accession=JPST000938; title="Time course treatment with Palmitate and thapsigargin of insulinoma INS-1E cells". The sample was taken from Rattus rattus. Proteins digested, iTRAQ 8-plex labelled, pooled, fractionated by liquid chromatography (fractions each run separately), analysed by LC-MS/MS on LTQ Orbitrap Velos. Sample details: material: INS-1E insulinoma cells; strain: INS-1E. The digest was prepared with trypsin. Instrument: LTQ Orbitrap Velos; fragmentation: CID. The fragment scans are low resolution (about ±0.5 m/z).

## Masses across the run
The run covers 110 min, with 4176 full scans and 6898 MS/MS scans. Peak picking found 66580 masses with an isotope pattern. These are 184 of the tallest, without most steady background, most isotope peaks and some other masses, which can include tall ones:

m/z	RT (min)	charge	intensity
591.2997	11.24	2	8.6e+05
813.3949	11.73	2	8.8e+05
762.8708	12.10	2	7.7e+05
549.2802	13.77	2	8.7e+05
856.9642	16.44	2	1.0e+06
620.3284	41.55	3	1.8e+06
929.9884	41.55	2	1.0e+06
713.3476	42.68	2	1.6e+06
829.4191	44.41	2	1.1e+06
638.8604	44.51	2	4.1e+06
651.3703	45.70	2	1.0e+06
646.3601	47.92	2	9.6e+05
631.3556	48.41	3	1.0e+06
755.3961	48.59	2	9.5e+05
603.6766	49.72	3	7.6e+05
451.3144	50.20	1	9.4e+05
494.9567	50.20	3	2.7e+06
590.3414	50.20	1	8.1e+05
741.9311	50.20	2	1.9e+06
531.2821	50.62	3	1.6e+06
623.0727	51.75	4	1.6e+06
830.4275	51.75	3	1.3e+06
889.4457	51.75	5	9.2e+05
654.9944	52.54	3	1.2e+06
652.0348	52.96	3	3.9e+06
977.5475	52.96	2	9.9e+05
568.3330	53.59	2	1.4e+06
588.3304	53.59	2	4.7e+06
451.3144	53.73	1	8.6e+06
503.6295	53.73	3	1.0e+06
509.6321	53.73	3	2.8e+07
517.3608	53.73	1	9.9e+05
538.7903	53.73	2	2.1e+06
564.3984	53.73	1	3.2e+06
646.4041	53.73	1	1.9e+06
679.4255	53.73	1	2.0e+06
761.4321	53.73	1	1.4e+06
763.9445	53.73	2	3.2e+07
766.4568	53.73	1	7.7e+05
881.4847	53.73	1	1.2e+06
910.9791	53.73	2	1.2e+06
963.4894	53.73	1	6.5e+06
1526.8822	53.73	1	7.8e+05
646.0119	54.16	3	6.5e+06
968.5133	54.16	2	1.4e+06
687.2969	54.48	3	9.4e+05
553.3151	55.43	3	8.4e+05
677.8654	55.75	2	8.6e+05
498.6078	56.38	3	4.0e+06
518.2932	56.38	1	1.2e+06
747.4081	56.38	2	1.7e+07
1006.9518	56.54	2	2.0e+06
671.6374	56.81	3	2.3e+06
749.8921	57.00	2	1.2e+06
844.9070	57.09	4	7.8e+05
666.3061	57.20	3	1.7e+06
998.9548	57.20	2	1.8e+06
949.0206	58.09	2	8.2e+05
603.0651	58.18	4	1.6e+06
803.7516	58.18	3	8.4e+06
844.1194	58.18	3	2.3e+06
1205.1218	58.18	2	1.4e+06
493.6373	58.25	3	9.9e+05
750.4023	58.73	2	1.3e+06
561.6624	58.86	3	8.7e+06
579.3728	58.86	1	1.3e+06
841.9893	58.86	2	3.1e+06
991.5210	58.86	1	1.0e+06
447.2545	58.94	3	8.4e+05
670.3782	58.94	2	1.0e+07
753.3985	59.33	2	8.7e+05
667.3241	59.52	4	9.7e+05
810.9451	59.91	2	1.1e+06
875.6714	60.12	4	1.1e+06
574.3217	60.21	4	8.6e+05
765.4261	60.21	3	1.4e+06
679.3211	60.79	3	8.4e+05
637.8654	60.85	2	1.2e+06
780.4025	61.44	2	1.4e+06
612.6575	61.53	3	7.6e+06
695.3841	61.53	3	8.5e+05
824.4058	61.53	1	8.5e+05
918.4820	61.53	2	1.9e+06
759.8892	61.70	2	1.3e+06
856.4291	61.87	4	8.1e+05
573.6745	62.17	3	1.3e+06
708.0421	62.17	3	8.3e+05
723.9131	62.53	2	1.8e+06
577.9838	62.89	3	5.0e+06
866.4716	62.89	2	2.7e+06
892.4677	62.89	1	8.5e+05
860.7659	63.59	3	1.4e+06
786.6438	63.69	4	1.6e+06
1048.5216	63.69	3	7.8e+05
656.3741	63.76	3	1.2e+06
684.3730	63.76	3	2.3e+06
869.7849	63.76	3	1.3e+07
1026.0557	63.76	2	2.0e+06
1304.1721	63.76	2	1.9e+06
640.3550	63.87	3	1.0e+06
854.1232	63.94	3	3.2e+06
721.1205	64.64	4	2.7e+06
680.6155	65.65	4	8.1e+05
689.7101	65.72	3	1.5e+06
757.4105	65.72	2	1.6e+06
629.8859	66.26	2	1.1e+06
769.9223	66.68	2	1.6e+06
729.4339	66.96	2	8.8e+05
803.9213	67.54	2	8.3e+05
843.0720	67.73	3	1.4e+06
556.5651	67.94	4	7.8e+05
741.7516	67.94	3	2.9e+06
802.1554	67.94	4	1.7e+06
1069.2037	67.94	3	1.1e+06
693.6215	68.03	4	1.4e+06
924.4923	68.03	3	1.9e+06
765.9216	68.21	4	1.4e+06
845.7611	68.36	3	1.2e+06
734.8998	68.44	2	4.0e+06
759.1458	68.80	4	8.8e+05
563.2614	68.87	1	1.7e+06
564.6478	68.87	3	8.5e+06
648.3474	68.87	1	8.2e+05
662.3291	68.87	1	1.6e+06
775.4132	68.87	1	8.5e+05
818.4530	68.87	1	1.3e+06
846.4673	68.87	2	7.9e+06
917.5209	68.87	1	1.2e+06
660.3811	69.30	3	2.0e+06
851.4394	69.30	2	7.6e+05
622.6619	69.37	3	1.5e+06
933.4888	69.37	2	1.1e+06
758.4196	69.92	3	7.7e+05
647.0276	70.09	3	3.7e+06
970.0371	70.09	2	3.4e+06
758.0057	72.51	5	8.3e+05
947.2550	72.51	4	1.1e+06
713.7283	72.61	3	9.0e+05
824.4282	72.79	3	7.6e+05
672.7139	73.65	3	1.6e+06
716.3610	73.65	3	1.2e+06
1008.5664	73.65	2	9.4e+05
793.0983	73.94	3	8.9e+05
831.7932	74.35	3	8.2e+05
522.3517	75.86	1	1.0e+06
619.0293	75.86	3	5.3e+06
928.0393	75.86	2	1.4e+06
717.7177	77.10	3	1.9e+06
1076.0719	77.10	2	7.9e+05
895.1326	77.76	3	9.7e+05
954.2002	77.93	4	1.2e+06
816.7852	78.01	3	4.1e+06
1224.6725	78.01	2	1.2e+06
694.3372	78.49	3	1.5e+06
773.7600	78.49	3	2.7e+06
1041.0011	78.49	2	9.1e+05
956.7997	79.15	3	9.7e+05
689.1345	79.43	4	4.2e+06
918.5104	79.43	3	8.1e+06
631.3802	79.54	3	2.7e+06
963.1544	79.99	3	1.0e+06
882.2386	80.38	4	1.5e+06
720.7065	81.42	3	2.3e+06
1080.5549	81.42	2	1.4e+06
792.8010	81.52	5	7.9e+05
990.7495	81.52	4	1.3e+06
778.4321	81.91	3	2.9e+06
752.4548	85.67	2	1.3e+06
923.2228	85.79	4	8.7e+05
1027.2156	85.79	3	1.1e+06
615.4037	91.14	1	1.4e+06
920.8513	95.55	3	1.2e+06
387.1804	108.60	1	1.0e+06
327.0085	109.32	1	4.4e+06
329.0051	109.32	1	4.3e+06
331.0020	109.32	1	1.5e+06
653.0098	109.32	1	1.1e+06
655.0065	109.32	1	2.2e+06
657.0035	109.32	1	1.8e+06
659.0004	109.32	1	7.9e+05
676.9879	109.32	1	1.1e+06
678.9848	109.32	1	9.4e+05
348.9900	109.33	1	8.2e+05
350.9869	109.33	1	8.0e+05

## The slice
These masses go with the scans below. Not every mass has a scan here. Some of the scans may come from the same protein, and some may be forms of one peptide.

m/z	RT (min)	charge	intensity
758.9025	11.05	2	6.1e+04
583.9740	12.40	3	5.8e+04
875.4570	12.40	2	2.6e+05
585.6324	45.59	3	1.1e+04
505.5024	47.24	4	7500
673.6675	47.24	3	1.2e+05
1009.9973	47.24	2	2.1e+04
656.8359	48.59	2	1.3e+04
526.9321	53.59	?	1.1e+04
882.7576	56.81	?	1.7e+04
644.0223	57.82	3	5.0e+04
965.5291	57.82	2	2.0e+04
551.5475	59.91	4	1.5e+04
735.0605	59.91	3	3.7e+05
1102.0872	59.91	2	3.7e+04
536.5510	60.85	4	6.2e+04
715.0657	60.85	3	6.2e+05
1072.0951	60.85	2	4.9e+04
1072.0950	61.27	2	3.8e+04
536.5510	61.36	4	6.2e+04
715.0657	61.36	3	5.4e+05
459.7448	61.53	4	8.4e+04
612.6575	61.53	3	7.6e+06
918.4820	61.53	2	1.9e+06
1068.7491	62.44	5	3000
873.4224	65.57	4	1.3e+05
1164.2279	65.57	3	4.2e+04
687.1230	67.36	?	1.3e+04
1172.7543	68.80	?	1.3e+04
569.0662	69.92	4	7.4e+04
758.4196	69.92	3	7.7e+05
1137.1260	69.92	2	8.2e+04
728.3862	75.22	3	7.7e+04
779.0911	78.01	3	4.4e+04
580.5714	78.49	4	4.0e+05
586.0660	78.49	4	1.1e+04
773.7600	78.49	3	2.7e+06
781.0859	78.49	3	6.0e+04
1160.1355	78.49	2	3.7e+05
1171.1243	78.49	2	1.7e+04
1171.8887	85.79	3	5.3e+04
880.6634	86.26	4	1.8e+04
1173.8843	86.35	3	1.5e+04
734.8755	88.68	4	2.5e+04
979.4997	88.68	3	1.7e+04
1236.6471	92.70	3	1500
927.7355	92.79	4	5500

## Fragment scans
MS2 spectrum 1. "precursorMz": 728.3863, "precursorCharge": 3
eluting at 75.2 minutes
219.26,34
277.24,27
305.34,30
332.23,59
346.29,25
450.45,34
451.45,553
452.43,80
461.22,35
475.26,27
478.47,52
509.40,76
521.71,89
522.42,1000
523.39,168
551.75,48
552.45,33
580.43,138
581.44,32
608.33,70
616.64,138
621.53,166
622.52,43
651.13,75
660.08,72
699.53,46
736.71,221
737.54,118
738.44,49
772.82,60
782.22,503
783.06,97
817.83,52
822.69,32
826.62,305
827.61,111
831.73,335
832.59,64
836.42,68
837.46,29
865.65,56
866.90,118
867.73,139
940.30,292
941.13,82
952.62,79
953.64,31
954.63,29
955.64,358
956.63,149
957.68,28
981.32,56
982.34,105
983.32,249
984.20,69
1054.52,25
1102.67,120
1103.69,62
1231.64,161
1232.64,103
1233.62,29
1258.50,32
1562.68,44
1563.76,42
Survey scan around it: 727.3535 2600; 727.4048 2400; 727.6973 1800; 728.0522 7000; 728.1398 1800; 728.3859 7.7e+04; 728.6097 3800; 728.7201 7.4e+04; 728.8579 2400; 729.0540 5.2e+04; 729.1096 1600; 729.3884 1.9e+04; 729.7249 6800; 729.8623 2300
Best match: [+304.2054]-GFAFVEFESEDVAK[+304.2054], probability 99%
Assigned peaks:
ion	m/z
y1	451.45
y1 13C	452.43
b2	509.40
y2	522.42
y2 13C	523.39
a3	552.45
b3	580.43
b3 13C	581.44
b8(2+)	616.64
y3	621.53
y3 13C	622.52
b9(2+)	660.08
a4	699.53
y4	736.71
y4 13C	737.54
b11(2+)	782.22
b12-18(2+)	822.69
b5	826.62
b5 13C	827.61
b12(2+)	831.73
y5	865.65
b13(2+)	866.90
y6	952.62
y6 13C	953.64
b6	955.64
b6 13C	956.63
b7	1102.67
b7 13C	1103.69
b8	1231.64
b8 13C	1232.64
b11	1562.68
b11 13C	1563.76

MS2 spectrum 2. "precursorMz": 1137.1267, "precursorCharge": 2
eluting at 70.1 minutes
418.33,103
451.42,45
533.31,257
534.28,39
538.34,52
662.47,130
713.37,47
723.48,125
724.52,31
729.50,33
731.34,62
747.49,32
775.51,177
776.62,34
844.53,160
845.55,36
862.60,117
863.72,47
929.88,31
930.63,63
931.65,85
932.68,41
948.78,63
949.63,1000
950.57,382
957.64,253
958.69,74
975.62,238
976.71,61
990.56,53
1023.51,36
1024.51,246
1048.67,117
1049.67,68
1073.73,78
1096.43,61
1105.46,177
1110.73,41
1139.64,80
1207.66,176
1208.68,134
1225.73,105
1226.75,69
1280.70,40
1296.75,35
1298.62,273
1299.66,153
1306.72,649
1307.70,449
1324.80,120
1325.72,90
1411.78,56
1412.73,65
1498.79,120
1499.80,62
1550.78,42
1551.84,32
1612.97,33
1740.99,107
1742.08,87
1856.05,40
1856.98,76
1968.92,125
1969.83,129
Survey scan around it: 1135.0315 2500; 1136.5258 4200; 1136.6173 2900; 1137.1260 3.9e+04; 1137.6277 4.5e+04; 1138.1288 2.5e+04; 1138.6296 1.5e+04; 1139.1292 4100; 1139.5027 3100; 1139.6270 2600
Best match: [+304.2054]-IDELSLYSVPEGQSK[+304.2054], probability 99%
Assigned peaks:
ion	m/z
b1	418.33
y1	451.42
b2	533.31
b2 13C	534.28
y2	538.34
b3	662.47
y4	723.48
y4 13C	724.52
a4	747.49
b4	775.51
b4 13C	776.62
b5-18	844.53
b5	862.60
b5 13C	863.72
y6-18	931.65
y6-18 13C	932.68
y6	949.63
y6 13C	950.57
b6-18	957.64
b6-18 13C	958.69
b6	975.62
b6 13C	976.71
y7	1048.67
y7 13C	1049.67
a7	1110.73
b8-18	1207.66
b8-18 13C	1208.68
b8	1225.73
b8 13C	1226.75
y9-18	1280.70
a9	1296.75
y9	1298.62
y9 13C	1299.66
b9-18	1306.72
b9-18 13C	1307.70
b9	1324.80
b9 13C	1325.72
y10	1411.78
y11	1498.79
y11 13C	1499.80
b11	1550.78
b11 13C	1551.84
y13	1740.99
y13 13C	1742.08
y14	1856.05

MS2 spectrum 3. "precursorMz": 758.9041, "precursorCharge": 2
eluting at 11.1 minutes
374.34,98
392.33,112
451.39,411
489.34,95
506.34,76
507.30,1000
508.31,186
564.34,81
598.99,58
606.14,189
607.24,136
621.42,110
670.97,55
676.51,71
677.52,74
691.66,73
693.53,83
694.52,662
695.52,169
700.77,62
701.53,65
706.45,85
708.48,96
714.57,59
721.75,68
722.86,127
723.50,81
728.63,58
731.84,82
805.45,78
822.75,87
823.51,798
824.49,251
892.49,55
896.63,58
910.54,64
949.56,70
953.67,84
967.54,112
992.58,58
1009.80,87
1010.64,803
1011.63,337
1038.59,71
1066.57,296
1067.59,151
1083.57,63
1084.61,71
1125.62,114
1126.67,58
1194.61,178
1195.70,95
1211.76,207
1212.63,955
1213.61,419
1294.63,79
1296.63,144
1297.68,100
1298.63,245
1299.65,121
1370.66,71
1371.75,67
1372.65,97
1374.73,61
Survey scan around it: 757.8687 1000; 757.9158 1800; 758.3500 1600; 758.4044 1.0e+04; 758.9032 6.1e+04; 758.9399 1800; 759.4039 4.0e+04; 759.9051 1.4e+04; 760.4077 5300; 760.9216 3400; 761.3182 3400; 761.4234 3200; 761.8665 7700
Best match: [+304.2054]-SDGGSDSGVK[+304.2054], probability 99%
Assigned peaks:
ion	m/z
b1	392.33
y1	451.39
b2-18	489.34
b2	507.30
b2 13C	508.31
b3	564.34
b4	621.42
y4-18	676.51
y4-17	677.52
y4	694.52
y4 13C	695.52
b5	708.48
b6-18	805.45
b6	823.51
b6 13C	824.49
b7-18	892.49
y6	896.63
b7	910.54
b8-18	949.56
y7	953.67
b8	967.54
y8-18	992.58
y8	1010.64
y8 13C	1011.63
a9	1038.59
b9	1066.57
b9 13C	1067.59
y9	1125.62
y9 13C	1126.67

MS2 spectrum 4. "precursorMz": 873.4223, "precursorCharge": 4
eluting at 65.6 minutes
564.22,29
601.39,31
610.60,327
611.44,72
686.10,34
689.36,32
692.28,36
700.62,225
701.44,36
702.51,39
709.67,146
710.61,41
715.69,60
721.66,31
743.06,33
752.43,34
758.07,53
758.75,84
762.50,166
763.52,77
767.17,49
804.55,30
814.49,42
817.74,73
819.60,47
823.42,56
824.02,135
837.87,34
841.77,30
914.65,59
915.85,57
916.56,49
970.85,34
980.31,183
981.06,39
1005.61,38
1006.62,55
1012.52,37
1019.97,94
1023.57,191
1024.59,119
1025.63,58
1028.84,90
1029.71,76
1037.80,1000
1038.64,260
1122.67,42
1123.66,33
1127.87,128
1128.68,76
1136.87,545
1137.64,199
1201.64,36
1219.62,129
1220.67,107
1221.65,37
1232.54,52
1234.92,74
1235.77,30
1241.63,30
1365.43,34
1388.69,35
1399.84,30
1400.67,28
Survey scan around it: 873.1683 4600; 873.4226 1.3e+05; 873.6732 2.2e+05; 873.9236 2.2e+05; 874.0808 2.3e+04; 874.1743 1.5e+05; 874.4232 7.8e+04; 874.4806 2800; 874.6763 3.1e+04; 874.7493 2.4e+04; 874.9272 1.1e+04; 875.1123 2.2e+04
Best match: [+304.2054]-EISSIANTHGDSEANQDPTPVC[+57.0215]TPTFLER, probability 90%
Assigned peaks:
ion	m/z
y10(2+)	610.60
y12(2+)	709.67
b4	721.66
y6	762.50
y6 13C	763.52
b16(2+)	980.31
y8-18	1005.61
y8	1023.57
y8 13C	1024.59
b17-18(2+)	1028.84
b17(2+)	1037.80
y9	1122.67
y9 13C	1123.66
b19-18(2+)	1127.87
b19(2+)	1136.87
y10-18	1201.64
y10	1219.62
y10 13C	1220.67
b23(2+)	1365.43
y12-18	1399.84
y12-18 13C	1400.67

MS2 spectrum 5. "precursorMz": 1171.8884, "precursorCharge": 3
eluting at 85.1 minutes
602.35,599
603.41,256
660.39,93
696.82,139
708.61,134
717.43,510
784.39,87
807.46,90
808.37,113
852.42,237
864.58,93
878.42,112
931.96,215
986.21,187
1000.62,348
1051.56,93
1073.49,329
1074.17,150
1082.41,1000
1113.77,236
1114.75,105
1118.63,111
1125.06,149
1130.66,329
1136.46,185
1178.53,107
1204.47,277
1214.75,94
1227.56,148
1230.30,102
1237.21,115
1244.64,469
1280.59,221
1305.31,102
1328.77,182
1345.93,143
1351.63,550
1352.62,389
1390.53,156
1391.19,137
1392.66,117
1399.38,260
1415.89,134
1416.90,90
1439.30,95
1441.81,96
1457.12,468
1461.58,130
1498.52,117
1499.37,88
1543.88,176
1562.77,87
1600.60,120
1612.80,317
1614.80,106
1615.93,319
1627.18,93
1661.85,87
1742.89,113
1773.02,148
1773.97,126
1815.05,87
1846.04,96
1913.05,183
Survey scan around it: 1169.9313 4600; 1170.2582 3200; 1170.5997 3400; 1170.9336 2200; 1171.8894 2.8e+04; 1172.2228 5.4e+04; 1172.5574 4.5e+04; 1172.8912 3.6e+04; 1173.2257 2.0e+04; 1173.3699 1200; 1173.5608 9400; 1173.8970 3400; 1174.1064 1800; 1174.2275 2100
Best match: [+304.2054]-STFFNVLTNSQASAENFP[+15.9949]FC[+57.0215]TIDPNESR, probability 35%; or something unlisted, probability 65%
Assigned peaks:
ion	m/z
y5	602.35
y5 13C	603.41
b10(2+)	708.61
y6	717.43
y17(2+)	986.21
b6	1000.62
y9-18 or b17-18(2+)	1073.49
b17(2+)	1082.41
b7	1113.77
b7 13C	1114.75
b8	1214.75
b9	1328.77
y11	1351.63
y11 13C	1352.62
b22(2+)	1399.38
b10	1415.89
b10 13C	1416.90
b23(2+)	1457.12
b11	1543.88
y13	1612.80
b12	1614.80
b14	1773.02
b14 13C	1773.97

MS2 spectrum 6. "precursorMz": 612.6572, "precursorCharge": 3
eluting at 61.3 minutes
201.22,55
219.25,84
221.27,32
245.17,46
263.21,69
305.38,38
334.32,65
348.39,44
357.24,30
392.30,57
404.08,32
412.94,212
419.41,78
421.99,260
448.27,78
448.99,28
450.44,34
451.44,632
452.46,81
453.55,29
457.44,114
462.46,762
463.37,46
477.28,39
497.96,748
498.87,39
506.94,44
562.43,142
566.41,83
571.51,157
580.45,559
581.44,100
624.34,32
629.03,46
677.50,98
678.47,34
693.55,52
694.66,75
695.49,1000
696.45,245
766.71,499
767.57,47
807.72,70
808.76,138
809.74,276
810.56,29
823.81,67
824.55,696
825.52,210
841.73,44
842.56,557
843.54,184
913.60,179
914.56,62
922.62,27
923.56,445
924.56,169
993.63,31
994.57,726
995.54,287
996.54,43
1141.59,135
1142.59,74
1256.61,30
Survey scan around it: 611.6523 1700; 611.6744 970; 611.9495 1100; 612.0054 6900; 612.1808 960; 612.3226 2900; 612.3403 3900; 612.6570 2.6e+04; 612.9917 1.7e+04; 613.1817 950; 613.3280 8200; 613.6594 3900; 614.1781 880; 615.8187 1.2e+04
Best match: [+304.2054]-NFEEVAFDEK[+304.2054], probability 99%
Assigned peaks:
ion	m/z
b4(2+) or y4-18(2+)	412.94
b1	419.41
y4(2+)	421.99
y1	451.44
y1 13C	452.46
y5(2+)	457.44
b5(2+)	462.46
b6(2+)	497.96
y6(2+)	506.94
b2	566.41
y7(2+) or b7(2+)	571.51
y2	580.45
y2 13C	581.44
b8(2+)	629.03
y3-18 or b3-18	677.50
b9(2+)	693.55
y3 or b3	695.49
b4	824.55
y4	842.56
y4 13C	843.54
y5	913.60
y5 13C	914.56
b5	923.56
b5 13C	924.56
b6	994.57
b6 13C	995.54
b7 or y7	1141.59
b8	1256.61

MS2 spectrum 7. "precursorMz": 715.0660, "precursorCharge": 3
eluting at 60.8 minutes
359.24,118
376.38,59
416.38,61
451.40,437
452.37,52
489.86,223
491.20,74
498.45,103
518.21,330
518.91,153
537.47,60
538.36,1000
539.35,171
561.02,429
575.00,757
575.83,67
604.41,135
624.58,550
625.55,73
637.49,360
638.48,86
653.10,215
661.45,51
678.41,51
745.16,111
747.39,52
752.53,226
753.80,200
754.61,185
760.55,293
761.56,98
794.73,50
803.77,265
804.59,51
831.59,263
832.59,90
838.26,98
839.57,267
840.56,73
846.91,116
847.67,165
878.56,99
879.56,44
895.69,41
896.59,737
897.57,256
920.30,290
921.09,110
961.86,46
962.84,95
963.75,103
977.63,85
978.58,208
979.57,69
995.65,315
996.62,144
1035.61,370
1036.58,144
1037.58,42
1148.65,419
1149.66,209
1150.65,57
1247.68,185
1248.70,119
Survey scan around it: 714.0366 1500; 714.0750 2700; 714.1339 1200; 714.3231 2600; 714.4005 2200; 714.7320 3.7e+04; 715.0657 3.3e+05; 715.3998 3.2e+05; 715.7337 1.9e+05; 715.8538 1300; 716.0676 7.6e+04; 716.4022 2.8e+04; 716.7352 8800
Best match: [+304.2054]-ADIGVAM[+15.9949]GIVGSDVSK[+304.2054], probability 99%
Assigned peaks:
ion	m/z
b1	376.38
y1	451.40
y1 13C	452.37
y7(2+)	498.45
b8(2+)	518.21
y2	538.36
y2 13C	539.35
b9(2+)	575.00
b3	604.41
b10(2+)	624.58
y3	637.49
y3 13C	638.48
b11(2+)	653.10
b4	661.45
b13-18(2+)	745.16
y4	752.53
b5	760.55
b5 13C	761.56
b14-18(2+)	794.73
b14(2+)	803.77
b6	831.59
b6 13C	832.59
y5	839.57
y5 13C	840.56
b15(2+)	846.91
y6-18	878.56
y6	896.59
y6 13C	897.57
y7-18	977.63
b7	978.58
b7 13C	979.57
y7	995.65
y7 13C	996.62
b8	1035.61
b8 13C	1036.58
b9	1148.65
b9 13C	1149.66
b10	1247.68
b10 13C	1248.70

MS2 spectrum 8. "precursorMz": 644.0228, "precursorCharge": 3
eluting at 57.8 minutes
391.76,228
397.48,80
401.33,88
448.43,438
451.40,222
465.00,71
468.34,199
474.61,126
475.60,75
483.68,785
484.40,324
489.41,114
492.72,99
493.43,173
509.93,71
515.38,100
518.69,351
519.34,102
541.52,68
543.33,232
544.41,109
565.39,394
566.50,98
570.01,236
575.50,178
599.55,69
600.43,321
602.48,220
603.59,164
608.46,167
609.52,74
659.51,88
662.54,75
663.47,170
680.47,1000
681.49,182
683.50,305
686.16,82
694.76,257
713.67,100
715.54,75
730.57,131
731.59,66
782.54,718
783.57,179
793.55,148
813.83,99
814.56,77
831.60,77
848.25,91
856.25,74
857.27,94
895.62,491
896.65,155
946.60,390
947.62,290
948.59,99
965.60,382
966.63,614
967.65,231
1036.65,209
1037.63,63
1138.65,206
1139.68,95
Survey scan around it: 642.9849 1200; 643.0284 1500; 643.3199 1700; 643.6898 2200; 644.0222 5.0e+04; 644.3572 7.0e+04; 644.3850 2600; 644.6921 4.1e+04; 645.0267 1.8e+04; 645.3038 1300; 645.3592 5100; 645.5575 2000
Best match: [+304.2054]-ALIGATDPGDATPGTIR, probability 99%
Assigned peaks:
ion	m/z
b2	489.41
y10(2+)	492.72
y11-18(2+)	541.52
y5	543.33
y5 13C	544.41
b10-18(2+)	599.55
b3	602.48
b10(2+)	608.46
b4	659.51
b12(2+)	694.76
y7	715.54
b5	730.57
b5 13C	731.59
b6	831.60
b7	946.60
b7 13C	947.62

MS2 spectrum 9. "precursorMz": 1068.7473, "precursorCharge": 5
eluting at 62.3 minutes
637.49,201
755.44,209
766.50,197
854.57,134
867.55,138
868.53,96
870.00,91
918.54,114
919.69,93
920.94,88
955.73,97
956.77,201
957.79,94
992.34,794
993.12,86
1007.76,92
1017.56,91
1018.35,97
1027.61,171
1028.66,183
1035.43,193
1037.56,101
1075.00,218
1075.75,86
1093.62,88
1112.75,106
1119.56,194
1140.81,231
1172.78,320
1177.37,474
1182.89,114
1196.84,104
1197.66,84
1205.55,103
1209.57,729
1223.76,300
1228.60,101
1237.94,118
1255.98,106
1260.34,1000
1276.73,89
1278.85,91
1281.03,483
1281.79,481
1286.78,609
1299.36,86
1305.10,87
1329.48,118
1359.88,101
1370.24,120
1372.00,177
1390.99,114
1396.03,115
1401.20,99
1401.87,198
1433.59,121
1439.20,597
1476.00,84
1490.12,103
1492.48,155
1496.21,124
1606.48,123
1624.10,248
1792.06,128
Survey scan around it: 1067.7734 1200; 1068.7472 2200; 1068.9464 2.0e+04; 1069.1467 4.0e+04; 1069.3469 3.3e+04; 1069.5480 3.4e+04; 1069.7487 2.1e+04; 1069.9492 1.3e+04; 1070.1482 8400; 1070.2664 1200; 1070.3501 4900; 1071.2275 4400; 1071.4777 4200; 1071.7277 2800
Best match: [+304.2054]-EFM[+15.9949]DLYSHLVPVYDVEPLEK[+304.2054]ITDAYLDQYLWYEADK[+304.2054], probability 75%; or something unlisted, probability 25%
Assigned peaks:
ion	m/z
y3	637.49
y4	766.50
b6	1119.56
y7	1228.60
b19(2+)	1299.36
y21(2+)	1606.48

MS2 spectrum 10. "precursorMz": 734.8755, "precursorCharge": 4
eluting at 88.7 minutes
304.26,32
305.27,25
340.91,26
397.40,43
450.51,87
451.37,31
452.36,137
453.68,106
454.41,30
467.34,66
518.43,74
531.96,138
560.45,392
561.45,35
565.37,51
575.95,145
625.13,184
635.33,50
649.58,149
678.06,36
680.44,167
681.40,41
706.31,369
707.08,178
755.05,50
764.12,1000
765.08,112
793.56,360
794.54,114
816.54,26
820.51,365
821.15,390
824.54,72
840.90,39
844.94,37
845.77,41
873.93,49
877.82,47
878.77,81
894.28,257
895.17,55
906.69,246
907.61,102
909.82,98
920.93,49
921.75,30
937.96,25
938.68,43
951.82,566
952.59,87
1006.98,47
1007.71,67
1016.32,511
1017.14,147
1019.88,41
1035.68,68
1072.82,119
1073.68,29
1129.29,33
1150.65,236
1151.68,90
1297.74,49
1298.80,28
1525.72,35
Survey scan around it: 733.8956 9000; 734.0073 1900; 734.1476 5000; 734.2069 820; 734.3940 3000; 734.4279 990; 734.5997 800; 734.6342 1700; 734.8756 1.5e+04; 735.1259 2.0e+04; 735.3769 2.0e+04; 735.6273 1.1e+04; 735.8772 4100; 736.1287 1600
Best match: [+304.2054]-M[+15.9949]LDLLEDFLDYEGYK[+304.2054]YER, probability 99%
Assigned peaks:
ion	m/z
y2	304.26
y4(2+)	450.51
b1	452.36
y3	467.34
y5(2+)	531.96
y6(2+)	560.45
b2	565.37
b7(2+)	575.95
y7(2+)	625.13
b8(2+)	649.58
b3	680.44
b3 13C	681.40
b9(2+)	706.31
y9(2+)	764.12
b4	793.56
b4 13C	794.54
y10(2+)	820.51
b11(2+)	844.94
y11(2+)	894.28
b5	906.69
b5 13C	907.61
b12(2+)	909.82
b13(2+)	937.96
y12(2+)	951.82
y13(2+)	1016.32
b6	1035.68
y14(2+)	1072.82
y15(2+)	1129.29
b7	1150.65
b7 13C	1151.68
b8	1297.74
b8 13C	1298.80
b10	1525.72

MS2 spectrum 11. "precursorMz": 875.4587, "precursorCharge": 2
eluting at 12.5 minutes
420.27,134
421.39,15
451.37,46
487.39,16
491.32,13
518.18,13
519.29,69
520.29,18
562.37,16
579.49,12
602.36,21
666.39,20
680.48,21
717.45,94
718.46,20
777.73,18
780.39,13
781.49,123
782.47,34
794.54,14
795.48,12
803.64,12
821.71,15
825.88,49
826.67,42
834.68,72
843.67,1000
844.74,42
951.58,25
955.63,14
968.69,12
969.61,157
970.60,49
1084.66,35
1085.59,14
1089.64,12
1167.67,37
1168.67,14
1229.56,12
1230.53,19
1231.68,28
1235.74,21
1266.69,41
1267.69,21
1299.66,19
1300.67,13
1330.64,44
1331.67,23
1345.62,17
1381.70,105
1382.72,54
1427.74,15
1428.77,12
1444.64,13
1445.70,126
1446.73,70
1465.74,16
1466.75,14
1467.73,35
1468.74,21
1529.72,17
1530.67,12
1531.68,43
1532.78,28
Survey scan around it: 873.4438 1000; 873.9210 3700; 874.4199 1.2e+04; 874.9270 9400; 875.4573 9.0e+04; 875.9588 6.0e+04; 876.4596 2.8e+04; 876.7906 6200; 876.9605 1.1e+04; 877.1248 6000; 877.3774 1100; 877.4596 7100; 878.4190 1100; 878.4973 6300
Best match: [+304.2054]-DVM[+15.9949]DSTTTQK[+304.2054], probability 99%
Assigned peaks:
ion	m/z
b1	420.27
b1 13C	421.39
y1	451.37
b2	519.29
b2 13C	520.29
y3	680.48
y4 or b4	781.49
y6	969.61
y6 13C	970.60
y7	1084.66
y7 13C	1085.59
y8	1231.68
b9	1299.66
b9 13C	1300.67
y9	1330.64
y9 13C	1331.67

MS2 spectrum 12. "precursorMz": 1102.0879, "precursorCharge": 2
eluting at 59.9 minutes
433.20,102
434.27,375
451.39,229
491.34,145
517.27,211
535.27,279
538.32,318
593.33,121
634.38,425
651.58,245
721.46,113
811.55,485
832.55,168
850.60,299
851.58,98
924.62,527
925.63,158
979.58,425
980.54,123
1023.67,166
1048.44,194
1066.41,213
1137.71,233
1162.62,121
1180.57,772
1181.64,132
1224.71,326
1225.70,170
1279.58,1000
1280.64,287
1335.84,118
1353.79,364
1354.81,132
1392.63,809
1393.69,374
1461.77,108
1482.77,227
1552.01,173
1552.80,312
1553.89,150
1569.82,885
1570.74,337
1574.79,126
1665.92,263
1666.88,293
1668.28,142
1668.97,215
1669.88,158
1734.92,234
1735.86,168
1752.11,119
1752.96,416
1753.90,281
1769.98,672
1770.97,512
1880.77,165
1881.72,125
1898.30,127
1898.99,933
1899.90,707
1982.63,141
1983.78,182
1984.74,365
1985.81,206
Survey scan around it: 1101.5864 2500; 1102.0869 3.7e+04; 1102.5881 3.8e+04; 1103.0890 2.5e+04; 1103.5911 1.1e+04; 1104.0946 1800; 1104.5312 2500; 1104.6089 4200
Best match: [+304.2054]-ETVSEESNVLC[+57.0215]LSK[+304.2054], probability 99%
Assigned peaks:
ion	m/z
b1	434.27
y1	451.39
b2-18	517.27
b2	535.27
y2	538.32
b3	634.38
y3	651.58
b4	721.46
y4	811.55
b5-18	832.55
b5	850.60
b5 13C	851.58
y5	924.62
y5 13C	925.63
b6	979.58
b6 13C	980.54
y6	1023.67
b7	1066.41
y7	1137.71
b8-18	1162.62
b8	1180.57
b8 13C	1181.64
y8	1224.71
y8 13C	1225.70
b9	1279.58
b9 13C	1280.64
y9-18	1335.84
y9	1353.79
y9 13C	1354.81
b10	1392.63
b10 13C	1393.69
y10	1482.77
b11	1552.80
b11 13C	1553.89
y11	1569.82
y11 13C	1570.74
b12	1665.92
b12 13C	1666.88
y12	1668.97
y12 13C	1669.88
b13-18	1734.92
b13	1752.96
b13 13C	1753.90
y13	1769.98
y13 13C	1770.97

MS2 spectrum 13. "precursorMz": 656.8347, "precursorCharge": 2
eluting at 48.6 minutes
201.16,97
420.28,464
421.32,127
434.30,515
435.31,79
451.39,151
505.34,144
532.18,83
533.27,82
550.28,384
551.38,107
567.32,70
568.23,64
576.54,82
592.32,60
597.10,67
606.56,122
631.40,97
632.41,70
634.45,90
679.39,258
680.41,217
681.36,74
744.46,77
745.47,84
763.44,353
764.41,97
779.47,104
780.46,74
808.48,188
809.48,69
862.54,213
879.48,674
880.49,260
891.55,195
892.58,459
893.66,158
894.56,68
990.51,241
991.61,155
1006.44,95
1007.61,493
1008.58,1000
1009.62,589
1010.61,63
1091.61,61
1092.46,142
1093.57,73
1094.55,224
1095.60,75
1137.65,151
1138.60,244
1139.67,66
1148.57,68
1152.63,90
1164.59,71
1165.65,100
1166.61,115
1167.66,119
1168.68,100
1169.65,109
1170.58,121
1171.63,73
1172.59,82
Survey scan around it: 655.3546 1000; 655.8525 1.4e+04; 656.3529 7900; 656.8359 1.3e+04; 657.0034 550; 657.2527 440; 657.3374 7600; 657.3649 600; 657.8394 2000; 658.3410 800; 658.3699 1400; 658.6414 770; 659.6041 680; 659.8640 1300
Best match: [+304.2054]-EAEEVFER, probability 99%
Assigned peaks:
ion	m/z
b1	434.30
b1 13C	435.31
y3	451.39
b2	505.34
y4	550.28
y4 13C	551.38
b3	634.45
y5	679.39
b4-18	745.47
b4	763.44
b4 13C	764.41
y6	808.48
y6 13C	809.48
b5	862.54
y7	879.48
y7 13C	880.49
b7	1138.60
b7 13C	1139.67

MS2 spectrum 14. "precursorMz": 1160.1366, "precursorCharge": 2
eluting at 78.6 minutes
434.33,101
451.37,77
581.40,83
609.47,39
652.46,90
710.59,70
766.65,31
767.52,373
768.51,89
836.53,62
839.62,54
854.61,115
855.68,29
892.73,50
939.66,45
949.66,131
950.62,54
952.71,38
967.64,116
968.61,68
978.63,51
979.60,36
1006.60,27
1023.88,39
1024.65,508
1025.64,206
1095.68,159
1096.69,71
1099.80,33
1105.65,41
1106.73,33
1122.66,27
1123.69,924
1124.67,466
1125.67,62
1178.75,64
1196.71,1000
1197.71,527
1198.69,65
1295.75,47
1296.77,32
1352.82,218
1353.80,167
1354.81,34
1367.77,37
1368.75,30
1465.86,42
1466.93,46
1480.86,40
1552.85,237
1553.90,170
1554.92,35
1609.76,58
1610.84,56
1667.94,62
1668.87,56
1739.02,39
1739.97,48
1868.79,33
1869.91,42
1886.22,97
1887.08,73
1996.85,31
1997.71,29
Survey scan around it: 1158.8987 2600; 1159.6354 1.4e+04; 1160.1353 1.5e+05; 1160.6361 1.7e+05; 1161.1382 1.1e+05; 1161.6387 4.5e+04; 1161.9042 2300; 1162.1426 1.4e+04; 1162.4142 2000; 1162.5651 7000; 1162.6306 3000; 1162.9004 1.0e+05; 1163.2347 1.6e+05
Best match: [+304.2054]-EFADSLGVPFLETSAK[+304.2054], probability 99%
Assigned peaks:
ion	m/z
b1	434.33
y1	451.37
b2	581.40
y3	609.47
b3	652.46
y4	710.59
b4	767.52
b4 13C	768.51
b5-18	836.53
y5	839.62
b5	854.61
b5 13C	855.68
a6	939.66
b6-18	949.66
b6-18 13C	950.62
y6	952.71
b6	967.64
b6 13C	968.61
b7-18	1006.60
b7	1024.65
b7 13C	1025.64
a8	1095.68
y7	1099.80
b8-18	1105.65
b8-18 13C	1106.73
b8	1123.69
b8 13C	1124.67
y8-18	1178.75
y8	1196.71
y8 13C	1197.71
y9	1295.75
y9 13C	1296.77
y10	1352.82
y10 13C	1353.80
b10	1367.77
b10 13C	1368.75
y11	1465.86
y11 13C	1466.93
b11	1480.86
y12	1552.85
y12 13C	1553.90
y13	1667.94
y13 13C	1668.87
y14	1739.02
y14 13C	1739.97
y15	1886.22
y15 13C	1887.08

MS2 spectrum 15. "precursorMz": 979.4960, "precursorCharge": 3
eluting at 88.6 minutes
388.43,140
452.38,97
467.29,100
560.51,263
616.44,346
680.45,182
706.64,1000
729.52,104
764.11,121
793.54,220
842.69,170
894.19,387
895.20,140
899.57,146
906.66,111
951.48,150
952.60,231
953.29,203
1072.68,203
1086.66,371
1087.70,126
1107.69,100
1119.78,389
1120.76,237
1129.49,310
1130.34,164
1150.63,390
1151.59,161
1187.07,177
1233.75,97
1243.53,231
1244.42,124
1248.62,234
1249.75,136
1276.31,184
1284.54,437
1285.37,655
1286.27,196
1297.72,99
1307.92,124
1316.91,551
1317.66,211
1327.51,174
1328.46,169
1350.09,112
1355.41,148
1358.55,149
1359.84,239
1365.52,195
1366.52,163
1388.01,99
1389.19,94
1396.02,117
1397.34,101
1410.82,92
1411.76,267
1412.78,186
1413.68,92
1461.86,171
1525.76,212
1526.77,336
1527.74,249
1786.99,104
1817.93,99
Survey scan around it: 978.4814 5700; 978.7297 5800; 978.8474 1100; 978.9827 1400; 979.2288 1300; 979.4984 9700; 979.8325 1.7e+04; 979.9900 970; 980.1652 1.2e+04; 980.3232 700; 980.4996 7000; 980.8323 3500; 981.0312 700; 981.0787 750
Same neutral mass as scan 10, in a different charge state and at about the same time. Shared peaks include scan 10's b10, y3, y6(2+), y9(2+), y11(2+), y12(2+), y14(2+) and y15(2+).
Best match: [+304.2054]-M[+15.9949]LDLLEDFLDYEGYK[+304.2054]YER, probability 99%
Assigned peaks:
ion	m/z
b1	452.38
y3	467.29
y6(2+)	560.51
b3	680.45
y9(2+)	764.11
b4	793.54
y11(2+)	894.19
y4	899.57
b5	906.66
y12(2+)	951.48
y14(2+)	1072.68
y6	1119.78
y6 13C	1120.76
y15(2+)	1129.49
b7	1150.63
b7 13C	1151.59
y16(2+)	1187.07
y17(2+)	1243.53
y7	1248.62
y7 13C	1249.75
b8	1297.72
b16(2+)	1316.91
b9	1410.82
y8	1411.76
y8 13C	1412.78
b10	1525.76
y9	1526.77
y9 13C	1527.74
y11	1786.99
b12	1817.93

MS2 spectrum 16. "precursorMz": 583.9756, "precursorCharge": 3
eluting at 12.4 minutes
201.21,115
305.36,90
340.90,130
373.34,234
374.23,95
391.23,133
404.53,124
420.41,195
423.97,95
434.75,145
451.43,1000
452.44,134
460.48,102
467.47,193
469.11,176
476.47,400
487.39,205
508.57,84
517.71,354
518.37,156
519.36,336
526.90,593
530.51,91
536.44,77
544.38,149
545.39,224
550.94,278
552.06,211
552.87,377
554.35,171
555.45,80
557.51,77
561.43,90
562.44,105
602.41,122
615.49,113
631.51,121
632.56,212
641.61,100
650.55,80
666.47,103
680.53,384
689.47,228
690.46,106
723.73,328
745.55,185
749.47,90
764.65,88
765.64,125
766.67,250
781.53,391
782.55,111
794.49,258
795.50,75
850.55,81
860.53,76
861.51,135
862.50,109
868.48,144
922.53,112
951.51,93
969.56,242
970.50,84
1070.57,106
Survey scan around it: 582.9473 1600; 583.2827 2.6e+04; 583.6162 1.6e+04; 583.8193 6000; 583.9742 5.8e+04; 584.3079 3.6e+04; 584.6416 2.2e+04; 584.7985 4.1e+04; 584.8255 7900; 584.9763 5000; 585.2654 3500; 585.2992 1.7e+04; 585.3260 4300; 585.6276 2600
Same neutral mass as scan 11, in a different charge state and at about the same time. Recurring here: that scan's b1, b2, y1 and y3.
Best match: [+304.2054]-DVM[+15.9949]DSTTTQK[+304.2054], probability 99%
Assigned peaks:
ion	m/z
y3(2+)	340.90
b1	420.41
b5(2+)	434.75
y1	451.43
y1 13C	452.44
b6-18(2+) or y6-18(2+)	476.47
b2	519.36
b7-18(2+)	526.90
y2-18	561.43
y2-17	562.44
b9(2+)	650.55
b3	666.47
y3	680.53
y4	781.53
y4 13C	782.55
b5	868.48
b6-18	951.51
b6 or y6	969.56
b7	1070.57

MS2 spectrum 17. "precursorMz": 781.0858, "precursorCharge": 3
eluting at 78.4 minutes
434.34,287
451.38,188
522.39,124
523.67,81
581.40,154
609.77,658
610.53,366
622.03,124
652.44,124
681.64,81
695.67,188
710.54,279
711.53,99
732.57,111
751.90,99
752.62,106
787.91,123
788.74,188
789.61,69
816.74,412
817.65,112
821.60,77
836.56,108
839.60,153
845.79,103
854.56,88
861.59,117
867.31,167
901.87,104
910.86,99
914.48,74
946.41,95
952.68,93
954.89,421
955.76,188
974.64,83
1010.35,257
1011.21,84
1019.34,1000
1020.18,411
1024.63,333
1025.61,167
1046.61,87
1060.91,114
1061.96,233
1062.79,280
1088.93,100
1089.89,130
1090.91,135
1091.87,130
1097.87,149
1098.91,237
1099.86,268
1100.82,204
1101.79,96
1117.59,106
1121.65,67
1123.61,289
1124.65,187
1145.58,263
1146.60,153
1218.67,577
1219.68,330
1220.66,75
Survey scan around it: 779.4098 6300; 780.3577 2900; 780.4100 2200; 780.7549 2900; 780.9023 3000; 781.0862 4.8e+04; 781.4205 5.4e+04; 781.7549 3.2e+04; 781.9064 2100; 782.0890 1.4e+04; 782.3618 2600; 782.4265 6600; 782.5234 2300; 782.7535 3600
Relative to scan 14, this peptide measures about 21.98 Da heavier. The peaks in common include scan 14's b1, b2, b3, b5, b7, b8, y1 and y4. Moved by the same mass: scan 14's y5 to 861.59, y6 to 974.64, y7 to 1121.65, y8 to 1218.67.
Best match: [+304.2054]-EFADSLGVPFLETSAK[+304.2054] with a sodium ion in place of a proton (+21.982 Da); the site is not settled, probability 90%
Assigned peaks:
ion	m/z
b1	434.34
y1	451.38
y2	522.39
b2	581.40
y8(2+)	609.77
b3	652.44
y4	710.54
y4 13C	711.53
y12(2+)	787.91
b12(2+)	816.74
b5-18 or y13-18(2+)	836.56
y13(2+)	845.79
b5	854.56
y5	861.59
b13(2+)	867.31
y15(2+)	954.89
y6	974.64
b7	1024.63
b7 13C	1025.61
y7	1121.65
b8	1123.61
b8 13C	1124.65
y8	1218.67
y8 13C	1219.68

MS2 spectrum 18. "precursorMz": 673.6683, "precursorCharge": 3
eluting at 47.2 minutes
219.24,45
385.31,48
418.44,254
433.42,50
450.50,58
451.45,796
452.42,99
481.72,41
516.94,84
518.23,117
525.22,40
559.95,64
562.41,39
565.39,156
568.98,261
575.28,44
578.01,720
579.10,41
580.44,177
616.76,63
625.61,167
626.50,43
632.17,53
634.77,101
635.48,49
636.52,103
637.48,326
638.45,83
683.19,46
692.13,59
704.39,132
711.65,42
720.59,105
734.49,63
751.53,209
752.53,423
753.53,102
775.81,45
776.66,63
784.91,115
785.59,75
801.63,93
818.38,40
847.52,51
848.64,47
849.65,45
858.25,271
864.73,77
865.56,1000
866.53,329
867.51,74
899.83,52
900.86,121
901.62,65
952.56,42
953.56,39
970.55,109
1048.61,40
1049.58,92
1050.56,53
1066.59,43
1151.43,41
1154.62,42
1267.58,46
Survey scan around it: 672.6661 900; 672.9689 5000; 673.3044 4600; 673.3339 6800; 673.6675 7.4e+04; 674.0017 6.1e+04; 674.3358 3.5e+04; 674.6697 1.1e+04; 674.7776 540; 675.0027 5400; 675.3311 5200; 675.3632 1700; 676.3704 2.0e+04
Best match: [+304.2054]-IM[+15.9949]ADNPSW[+31.9898]DGEK[+304.2054], probability 90%
Assigned peaks:
ion	m/z
b1	418.44
y1	451.45
y1 13C	452.42
y2-18	562.41
b2	565.39
y7-18(2+)	568.98
y7(2+)	578.01
y2	580.44
b8-18(2+)	625.61
y8(2+) or b8(2+)	634.77
b3	636.52
y3	637.48
y3 13C	638.45
b10(2+)	720.59
b4	751.53
y4	752.53
y4 13C	753.53
b11(2+)	784.91
y11(2+)	801.63
b5-18	847.52
b5	865.56
b5 13C	866.53
y5-18	952.56
y5	970.55
b7	1049.58
b7 13C	1050.56
y7	1154.62
b8	1267.58

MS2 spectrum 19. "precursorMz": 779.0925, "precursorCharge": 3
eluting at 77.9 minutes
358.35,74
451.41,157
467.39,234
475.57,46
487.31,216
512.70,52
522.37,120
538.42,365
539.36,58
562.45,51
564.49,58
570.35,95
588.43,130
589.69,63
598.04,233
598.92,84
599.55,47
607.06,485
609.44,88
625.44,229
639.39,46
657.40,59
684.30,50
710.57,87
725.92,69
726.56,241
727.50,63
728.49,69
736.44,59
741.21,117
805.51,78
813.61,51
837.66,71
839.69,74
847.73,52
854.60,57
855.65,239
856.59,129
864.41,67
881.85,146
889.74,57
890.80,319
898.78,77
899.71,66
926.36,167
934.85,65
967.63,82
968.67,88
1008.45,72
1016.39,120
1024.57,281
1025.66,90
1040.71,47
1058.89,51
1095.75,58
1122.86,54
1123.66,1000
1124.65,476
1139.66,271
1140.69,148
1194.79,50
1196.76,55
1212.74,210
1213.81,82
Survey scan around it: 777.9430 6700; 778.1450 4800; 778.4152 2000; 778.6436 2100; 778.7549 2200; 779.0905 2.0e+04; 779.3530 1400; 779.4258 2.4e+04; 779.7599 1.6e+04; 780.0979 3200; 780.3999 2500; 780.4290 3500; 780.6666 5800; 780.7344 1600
Best match: no confident match

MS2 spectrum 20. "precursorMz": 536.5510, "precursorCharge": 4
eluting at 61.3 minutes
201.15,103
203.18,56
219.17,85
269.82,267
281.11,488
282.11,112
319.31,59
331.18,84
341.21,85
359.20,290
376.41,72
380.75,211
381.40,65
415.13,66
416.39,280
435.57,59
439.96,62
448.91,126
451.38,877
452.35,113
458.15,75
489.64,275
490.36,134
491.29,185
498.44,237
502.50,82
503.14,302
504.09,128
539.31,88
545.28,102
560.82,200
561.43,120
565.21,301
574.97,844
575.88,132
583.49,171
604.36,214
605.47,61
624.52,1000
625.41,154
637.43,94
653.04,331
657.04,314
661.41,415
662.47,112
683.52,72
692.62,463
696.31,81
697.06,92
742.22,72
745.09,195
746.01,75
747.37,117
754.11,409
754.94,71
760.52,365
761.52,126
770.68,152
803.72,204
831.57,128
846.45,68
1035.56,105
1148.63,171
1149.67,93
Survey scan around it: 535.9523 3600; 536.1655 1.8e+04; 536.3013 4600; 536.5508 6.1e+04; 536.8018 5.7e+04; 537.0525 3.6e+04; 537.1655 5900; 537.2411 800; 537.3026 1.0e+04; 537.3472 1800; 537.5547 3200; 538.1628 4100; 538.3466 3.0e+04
Same neutral mass as scan 7, in a different charge state and at about the same time. Shared peaks include that scan's b9, b9(2+), b10(2+), b11(2+), b14(2+), y1, y3 and y7(2+).
Best match: [+304.2054]-ADIGVAM[+15.9949]GIVGSDVSK[+304.2054], probability 99%
Assigned peaks:
ion	m/z
y2(2+)	269.82
y3(2+)	319.31
b1	376.41
b6(2+)	416.39
y6(2+)	448.91
y1	451.38
y1 13C	452.35
b2	491.29
y7(2+)	498.44
b9(2+)	574.97
y9(2+)	583.49
b3	604.36
b3 13C	605.47
b10(2+)	624.52
y3	637.43
b11(2+)	653.04
y10(2+)	657.04
b4	661.41
b4 13C	662.47
y11-18(2+)	683.52
y11(2+)	692.62
b12(2+)	696.31
y12(2+)	742.22
b13-18(2+)	745.09
b13(2+)	754.11
b5	760.52
b5 13C	761.52
y13(2+)	770.68
b14(2+)	803.72
b6	831.57
b8	1035.56
b9	1148.63
b9 13C	1149.67

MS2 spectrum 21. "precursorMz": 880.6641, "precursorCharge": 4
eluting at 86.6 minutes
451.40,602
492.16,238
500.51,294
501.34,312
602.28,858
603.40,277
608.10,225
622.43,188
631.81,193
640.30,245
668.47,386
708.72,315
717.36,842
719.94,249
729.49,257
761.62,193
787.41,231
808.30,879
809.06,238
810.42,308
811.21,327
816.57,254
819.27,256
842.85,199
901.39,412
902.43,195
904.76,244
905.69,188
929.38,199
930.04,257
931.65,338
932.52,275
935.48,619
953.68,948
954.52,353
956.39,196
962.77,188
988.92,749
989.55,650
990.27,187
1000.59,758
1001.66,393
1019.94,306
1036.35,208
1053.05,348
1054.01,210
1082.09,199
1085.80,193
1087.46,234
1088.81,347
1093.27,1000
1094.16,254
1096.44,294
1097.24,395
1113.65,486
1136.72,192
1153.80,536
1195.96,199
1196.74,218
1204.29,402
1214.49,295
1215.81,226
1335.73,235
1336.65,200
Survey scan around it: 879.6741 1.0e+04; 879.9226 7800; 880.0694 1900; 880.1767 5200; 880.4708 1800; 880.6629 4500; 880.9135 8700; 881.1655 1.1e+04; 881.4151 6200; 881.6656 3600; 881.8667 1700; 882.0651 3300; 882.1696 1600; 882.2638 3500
Best match: [+304.2054]-STFFNVLTNSQASAENFPFC[+57.0215]TIDPNESR plus a sodium ion in place of a proton (+21.982 Da), site not determined, probability 90%
Assigned peaks:
ion	m/z
y5	602.28
y5 13C	603.40
b3-18	622.43
b3	640.30
y11(2+)	668.47
y6	717.36
b4	787.41
y8	931.65
y16(2+) or b15-18(2+)	953.68
b15(2+)	962.77
y17(2+)	988.92
b6	1000.59
b6 13C	1001.66
b16(2+)	1019.94
y18(2+)	1053.05
b17(2+)	1093.27
y19(2+)	1096.44
b7	1113.65
y20(2+)	1153.80
b8-18	1196.74
y21(2+)	1204.29
y11	1335.73
y11 13C	1336.65

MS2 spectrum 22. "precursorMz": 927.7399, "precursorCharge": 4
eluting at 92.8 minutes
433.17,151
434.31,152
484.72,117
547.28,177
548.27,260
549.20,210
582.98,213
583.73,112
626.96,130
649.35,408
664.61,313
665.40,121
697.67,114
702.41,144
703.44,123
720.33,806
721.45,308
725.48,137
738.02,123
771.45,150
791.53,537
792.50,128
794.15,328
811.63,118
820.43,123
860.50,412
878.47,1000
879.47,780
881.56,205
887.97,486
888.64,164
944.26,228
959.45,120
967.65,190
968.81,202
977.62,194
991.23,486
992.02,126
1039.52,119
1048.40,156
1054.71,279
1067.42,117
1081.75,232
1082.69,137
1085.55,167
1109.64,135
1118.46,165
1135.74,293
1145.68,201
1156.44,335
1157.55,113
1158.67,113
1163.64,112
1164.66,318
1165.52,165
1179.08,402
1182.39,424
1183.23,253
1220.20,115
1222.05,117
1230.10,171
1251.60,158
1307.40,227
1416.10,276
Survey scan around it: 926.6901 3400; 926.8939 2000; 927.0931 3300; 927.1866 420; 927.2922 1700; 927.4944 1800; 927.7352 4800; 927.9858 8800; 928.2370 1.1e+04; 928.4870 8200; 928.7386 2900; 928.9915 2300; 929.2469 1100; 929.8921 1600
Best match: [+304.2054]-ELPNPLLTYQLYEK[+304.2054]FSDAVSAATDEER, probability 99%
Assigned peaks:
ion	m/z
y3	433.17
b1	434.31
b2	547.28
y4	548.27
y5	649.35
y6	720.33
y6 13C	721.45
y7	791.53
y7 13C	792.50
b11(2+)	794.15
y8	878.47
y9	977.62
y10	1048.40
b7	1081.75
b7 13C	1082.69
y17(2+)	1118.46
b14(2+)	1156.44
y11	1163.64
b8-18	1164.66
b8-18 13C	1165.52
y18(2+)	1182.39
b15(2+)	1230.10
b19(2+)	1416.10

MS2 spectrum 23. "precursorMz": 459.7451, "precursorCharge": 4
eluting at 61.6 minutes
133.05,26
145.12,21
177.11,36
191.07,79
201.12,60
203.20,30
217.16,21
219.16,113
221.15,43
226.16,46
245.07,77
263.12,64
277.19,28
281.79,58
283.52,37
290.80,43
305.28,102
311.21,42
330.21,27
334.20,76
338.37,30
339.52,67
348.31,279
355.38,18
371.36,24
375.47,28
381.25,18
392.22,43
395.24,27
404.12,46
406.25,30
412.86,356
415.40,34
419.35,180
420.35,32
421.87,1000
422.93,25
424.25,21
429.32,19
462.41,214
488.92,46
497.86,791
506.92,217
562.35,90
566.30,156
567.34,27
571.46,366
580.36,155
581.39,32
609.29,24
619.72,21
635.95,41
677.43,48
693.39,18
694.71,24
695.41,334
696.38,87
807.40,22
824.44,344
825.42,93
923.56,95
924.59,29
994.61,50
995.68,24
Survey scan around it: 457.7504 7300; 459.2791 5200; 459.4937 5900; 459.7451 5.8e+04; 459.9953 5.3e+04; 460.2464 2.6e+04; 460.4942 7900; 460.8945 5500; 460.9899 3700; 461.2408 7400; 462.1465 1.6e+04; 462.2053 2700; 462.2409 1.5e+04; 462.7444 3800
Same neutral mass as scan 6, at another charge and at about the same time. The peaks in common include that scan's b2, b4, b5, b5(2+), b6(2+), y2, y4(2+) and y6(2+).
Best match: [+304.2054]-NFEEVAFDEK[+304.2054], probability 99%
Assigned peaks:
ion	m/z
y1(2+)	226.16
y3(2+) or b3(2+)	348.31
b4(2+)	412.86
b1	419.35
b1 13C	420.35
y4(2+)	421.87
b5(2+)	462.41
b6(2+)	497.86
y6(2+)	506.92
b2	566.30
b2 13C	567.34
y7(2+) or b7(2+)	571.46
y2	580.36
y2 13C	581.39
y8(2+)	635.95
y3 or b3	695.41
b4-17	807.40
b4	824.44
b5	923.56
b5 13C	924.59

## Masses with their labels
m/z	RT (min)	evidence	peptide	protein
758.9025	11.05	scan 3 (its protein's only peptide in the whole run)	[+304.2054]-SDGGSDSGVK[+304.2054]	Nav2 (rests on one peptide)
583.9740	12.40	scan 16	[+304.2054]-DVM[+15.9949]DSTTTQK[+304.2054]	Prpf8
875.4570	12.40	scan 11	[+304.2054]-DVM[+15.9949]DSTTTQK[+304.2054]	Prpf8
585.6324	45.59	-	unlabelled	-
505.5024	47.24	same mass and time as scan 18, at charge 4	[+304.2054]-IM[+15.9949]ADNPSW[+31.9898]DGEK[+304.2054]	Prpf8
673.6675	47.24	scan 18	[+304.2054]-IM[+15.9949]ADNPSW[+31.9898]DGEK[+304.2054]	Prpf8
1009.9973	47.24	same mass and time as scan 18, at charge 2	[+304.2054]-IM[+15.9949]ADNPSW[+31.9898]DGEK[+304.2054]	Prpf8
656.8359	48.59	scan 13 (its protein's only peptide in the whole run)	[+304.2054]-EAEEVFER	Terf1 (rests on one peptide)
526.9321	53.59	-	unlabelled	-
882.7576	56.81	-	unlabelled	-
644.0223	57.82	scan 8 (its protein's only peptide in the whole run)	[+304.2054]-ALIGATDPGDATPGTIR	Nme3 (rests on one peptide)
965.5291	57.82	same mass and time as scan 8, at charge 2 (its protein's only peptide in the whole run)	[+304.2054]-ALIGATDPGDATPGTIR	Nme3 (rests on one peptide)
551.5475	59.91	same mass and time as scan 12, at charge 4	[+304.2054]-ETVSEESNVLC[+57.0215]LSK[+304.2054]	Eef2
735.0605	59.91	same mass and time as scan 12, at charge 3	[+304.2054]-ETVSEESNVLC[+57.0215]LSK[+304.2054]	Eef2
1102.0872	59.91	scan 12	[+304.2054]-ETVSEESNVLC[+57.0215]LSK[+304.2054]	Eef2
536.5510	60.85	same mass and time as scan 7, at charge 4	[+304.2054]-ADIGVAM[+15.9949]GIVGSDVSK[+304.2054]	Atp1a1
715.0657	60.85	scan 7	[+304.2054]-ADIGVAM[+15.9949]GIVGSDVSK[+304.2054]	Atp1a1
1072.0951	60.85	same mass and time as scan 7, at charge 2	[+304.2054]-ADIGVAM[+15.9949]GIVGSDVSK[+304.2054]	Atp1a1
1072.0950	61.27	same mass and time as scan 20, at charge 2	[+304.2054]-ADIGVAM[+15.9949]GIVGSDVSK[+304.2054]	Atp1a1
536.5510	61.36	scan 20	[+304.2054]-ADIGVAM[+15.9949]GIVGSDVSK[+304.2054]	Atp1a1
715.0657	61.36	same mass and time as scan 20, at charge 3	[+304.2054]-ADIGVAM[+15.9949]GIVGSDVSK[+304.2054]	Atp1a1
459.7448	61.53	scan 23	[+304.2054]-NFEEVAFDEK[+304.2054]	P4hb
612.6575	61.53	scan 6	[+304.2054]-NFEEVAFDEK[+304.2054]	P4hb
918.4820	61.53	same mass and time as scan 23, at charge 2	[+304.2054]-NFEEVAFDEK[+304.2054]	P4hb
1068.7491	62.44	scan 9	[+304.2054]-EFM[+15.9949]DLYSHLVPVYDVEPLEK[+304.2054]ITDAYLDQYLWYEADK[+304.2054] (uncertain)	Prpf8, if the peptide is right
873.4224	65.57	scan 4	[+304.2054]-EISSIANTHGDSEANQDPTPVC[+57.0215]TPTFLER	Nifk
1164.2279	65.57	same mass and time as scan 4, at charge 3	[+304.2054]-EISSIANTHGDSEANQDPTPVC[+57.0215]TPTFLER	Nifk
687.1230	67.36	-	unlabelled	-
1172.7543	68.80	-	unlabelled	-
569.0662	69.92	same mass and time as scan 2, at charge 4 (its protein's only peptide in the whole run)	[+304.2054]-IDELSLYSVPEGQSK[+304.2054]	Apoo (rests on one peptide)
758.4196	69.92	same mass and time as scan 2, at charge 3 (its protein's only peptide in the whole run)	[+304.2054]-IDELSLYSVPEGQSK[+304.2054]	Apoo (rests on one peptide)
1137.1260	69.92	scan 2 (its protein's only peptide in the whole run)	[+304.2054]-IDELSLYSVPEGQSK[+304.2054]	Apoo (rests on one peptide)
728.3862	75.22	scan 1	[+304.2054]-GFAFVEFESEDVAK[+304.2054]	Nifk
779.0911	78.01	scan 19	unlabelled	-
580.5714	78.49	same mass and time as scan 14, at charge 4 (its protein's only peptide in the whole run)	[+304.2054]-EFADSLGVPFLETSAK[+304.2054]	Rab1b (rests on one peptide)
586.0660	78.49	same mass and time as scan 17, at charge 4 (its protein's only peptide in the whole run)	[+304.2054]-EFADSLGVPFLETSAK[+304.2054] plus a sodium ion in place of a proton (+21.982 Da), site not determined	Rab1b (rests on one peptide)
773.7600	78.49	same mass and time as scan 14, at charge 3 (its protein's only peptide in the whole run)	[+304.2054]-EFADSLGVPFLETSAK[+304.2054]	Rab1b (rests on one peptide)
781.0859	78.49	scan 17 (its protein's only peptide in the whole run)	[+304.2054]-EFADSLGVPFLETSAK[+304.2054], carrying a sodium ion in place of a proton (+21.982 Da) at an undetermined site	Rab1b (rests on one peptide)
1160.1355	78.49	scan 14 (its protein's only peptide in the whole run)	[+304.2054]-EFADSLGVPFLETSAK[+304.2054]	Rab1b (rests on one peptide)
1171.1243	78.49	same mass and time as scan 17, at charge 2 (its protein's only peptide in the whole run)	[+304.2054]-EFADSLGVPFLETSAK[+304.2054] with a sodium ion in place of a proton (+21.982 Da); the site is not settled	Rab1b (rests on one peptide)
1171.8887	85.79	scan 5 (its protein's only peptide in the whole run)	[+304.2054]-STFFNVLTNSQASAENFP[+15.9949]FC[+57.0215]TIDPNESR (only a guess)	Ola1, if the peptide is right (rests on one peptide)
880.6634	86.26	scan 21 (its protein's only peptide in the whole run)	[+304.2054]-STFFNVLTNSQASAENFPFC[+57.0215]TIDPNESR with a sodium ion in place of a proton (+21.982 Da) (unlocalised)	Ola1 (rests on one peptide)
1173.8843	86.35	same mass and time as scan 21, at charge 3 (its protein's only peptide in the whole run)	[+304.2054]-STFFNVLTNSQASAENFPFC[+57.0215]TIDPNESR plus a sodium ion in place of a proton (+21.982 Da), site not determined	Ola1 (rests on one peptide)
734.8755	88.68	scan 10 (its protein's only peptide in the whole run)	[+304.2054]-M[+15.9949]LDLLEDFLDYEGYK[+304.2054]YER	Chd3 (rests on one peptide)
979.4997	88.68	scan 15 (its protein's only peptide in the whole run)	[+304.2054]-M[+15.9949]LDLLEDFLDYEGYK[+304.2054]YER	Chd3 (rests on one peptide)
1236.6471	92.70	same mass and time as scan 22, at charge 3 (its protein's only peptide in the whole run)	[+304.2054]-ELPNPLLTYQLYEK[+304.2054]FSDAVSAATDEER	Arhgap32 (rests on one peptide)
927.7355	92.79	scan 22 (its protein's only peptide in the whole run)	[+304.2054]-ELPNPLLTYQLYEK[+304.2054]FSDAVSAATDEER	Arhgap32 (rests on one peptide)

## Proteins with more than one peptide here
- Scans 1 and 4: 2 peptides of MKI67 FHA domain-interacting nucleolar phosphoprotein (Nifk, Q5RJM0, Rattus norvegicus). These scans cover residues 86-99 and 195-223 of its 271 residues.
- Scans 11, 16 and 18: 2 peptides of Pre-mRNA-processing-splicing factor 8 (Prpf8, G3V6H2, Rattus norvegicus). These scans cover residues 1650-1659 and 2199-2210 of its 2335 residues. Scan 9 may belong here too.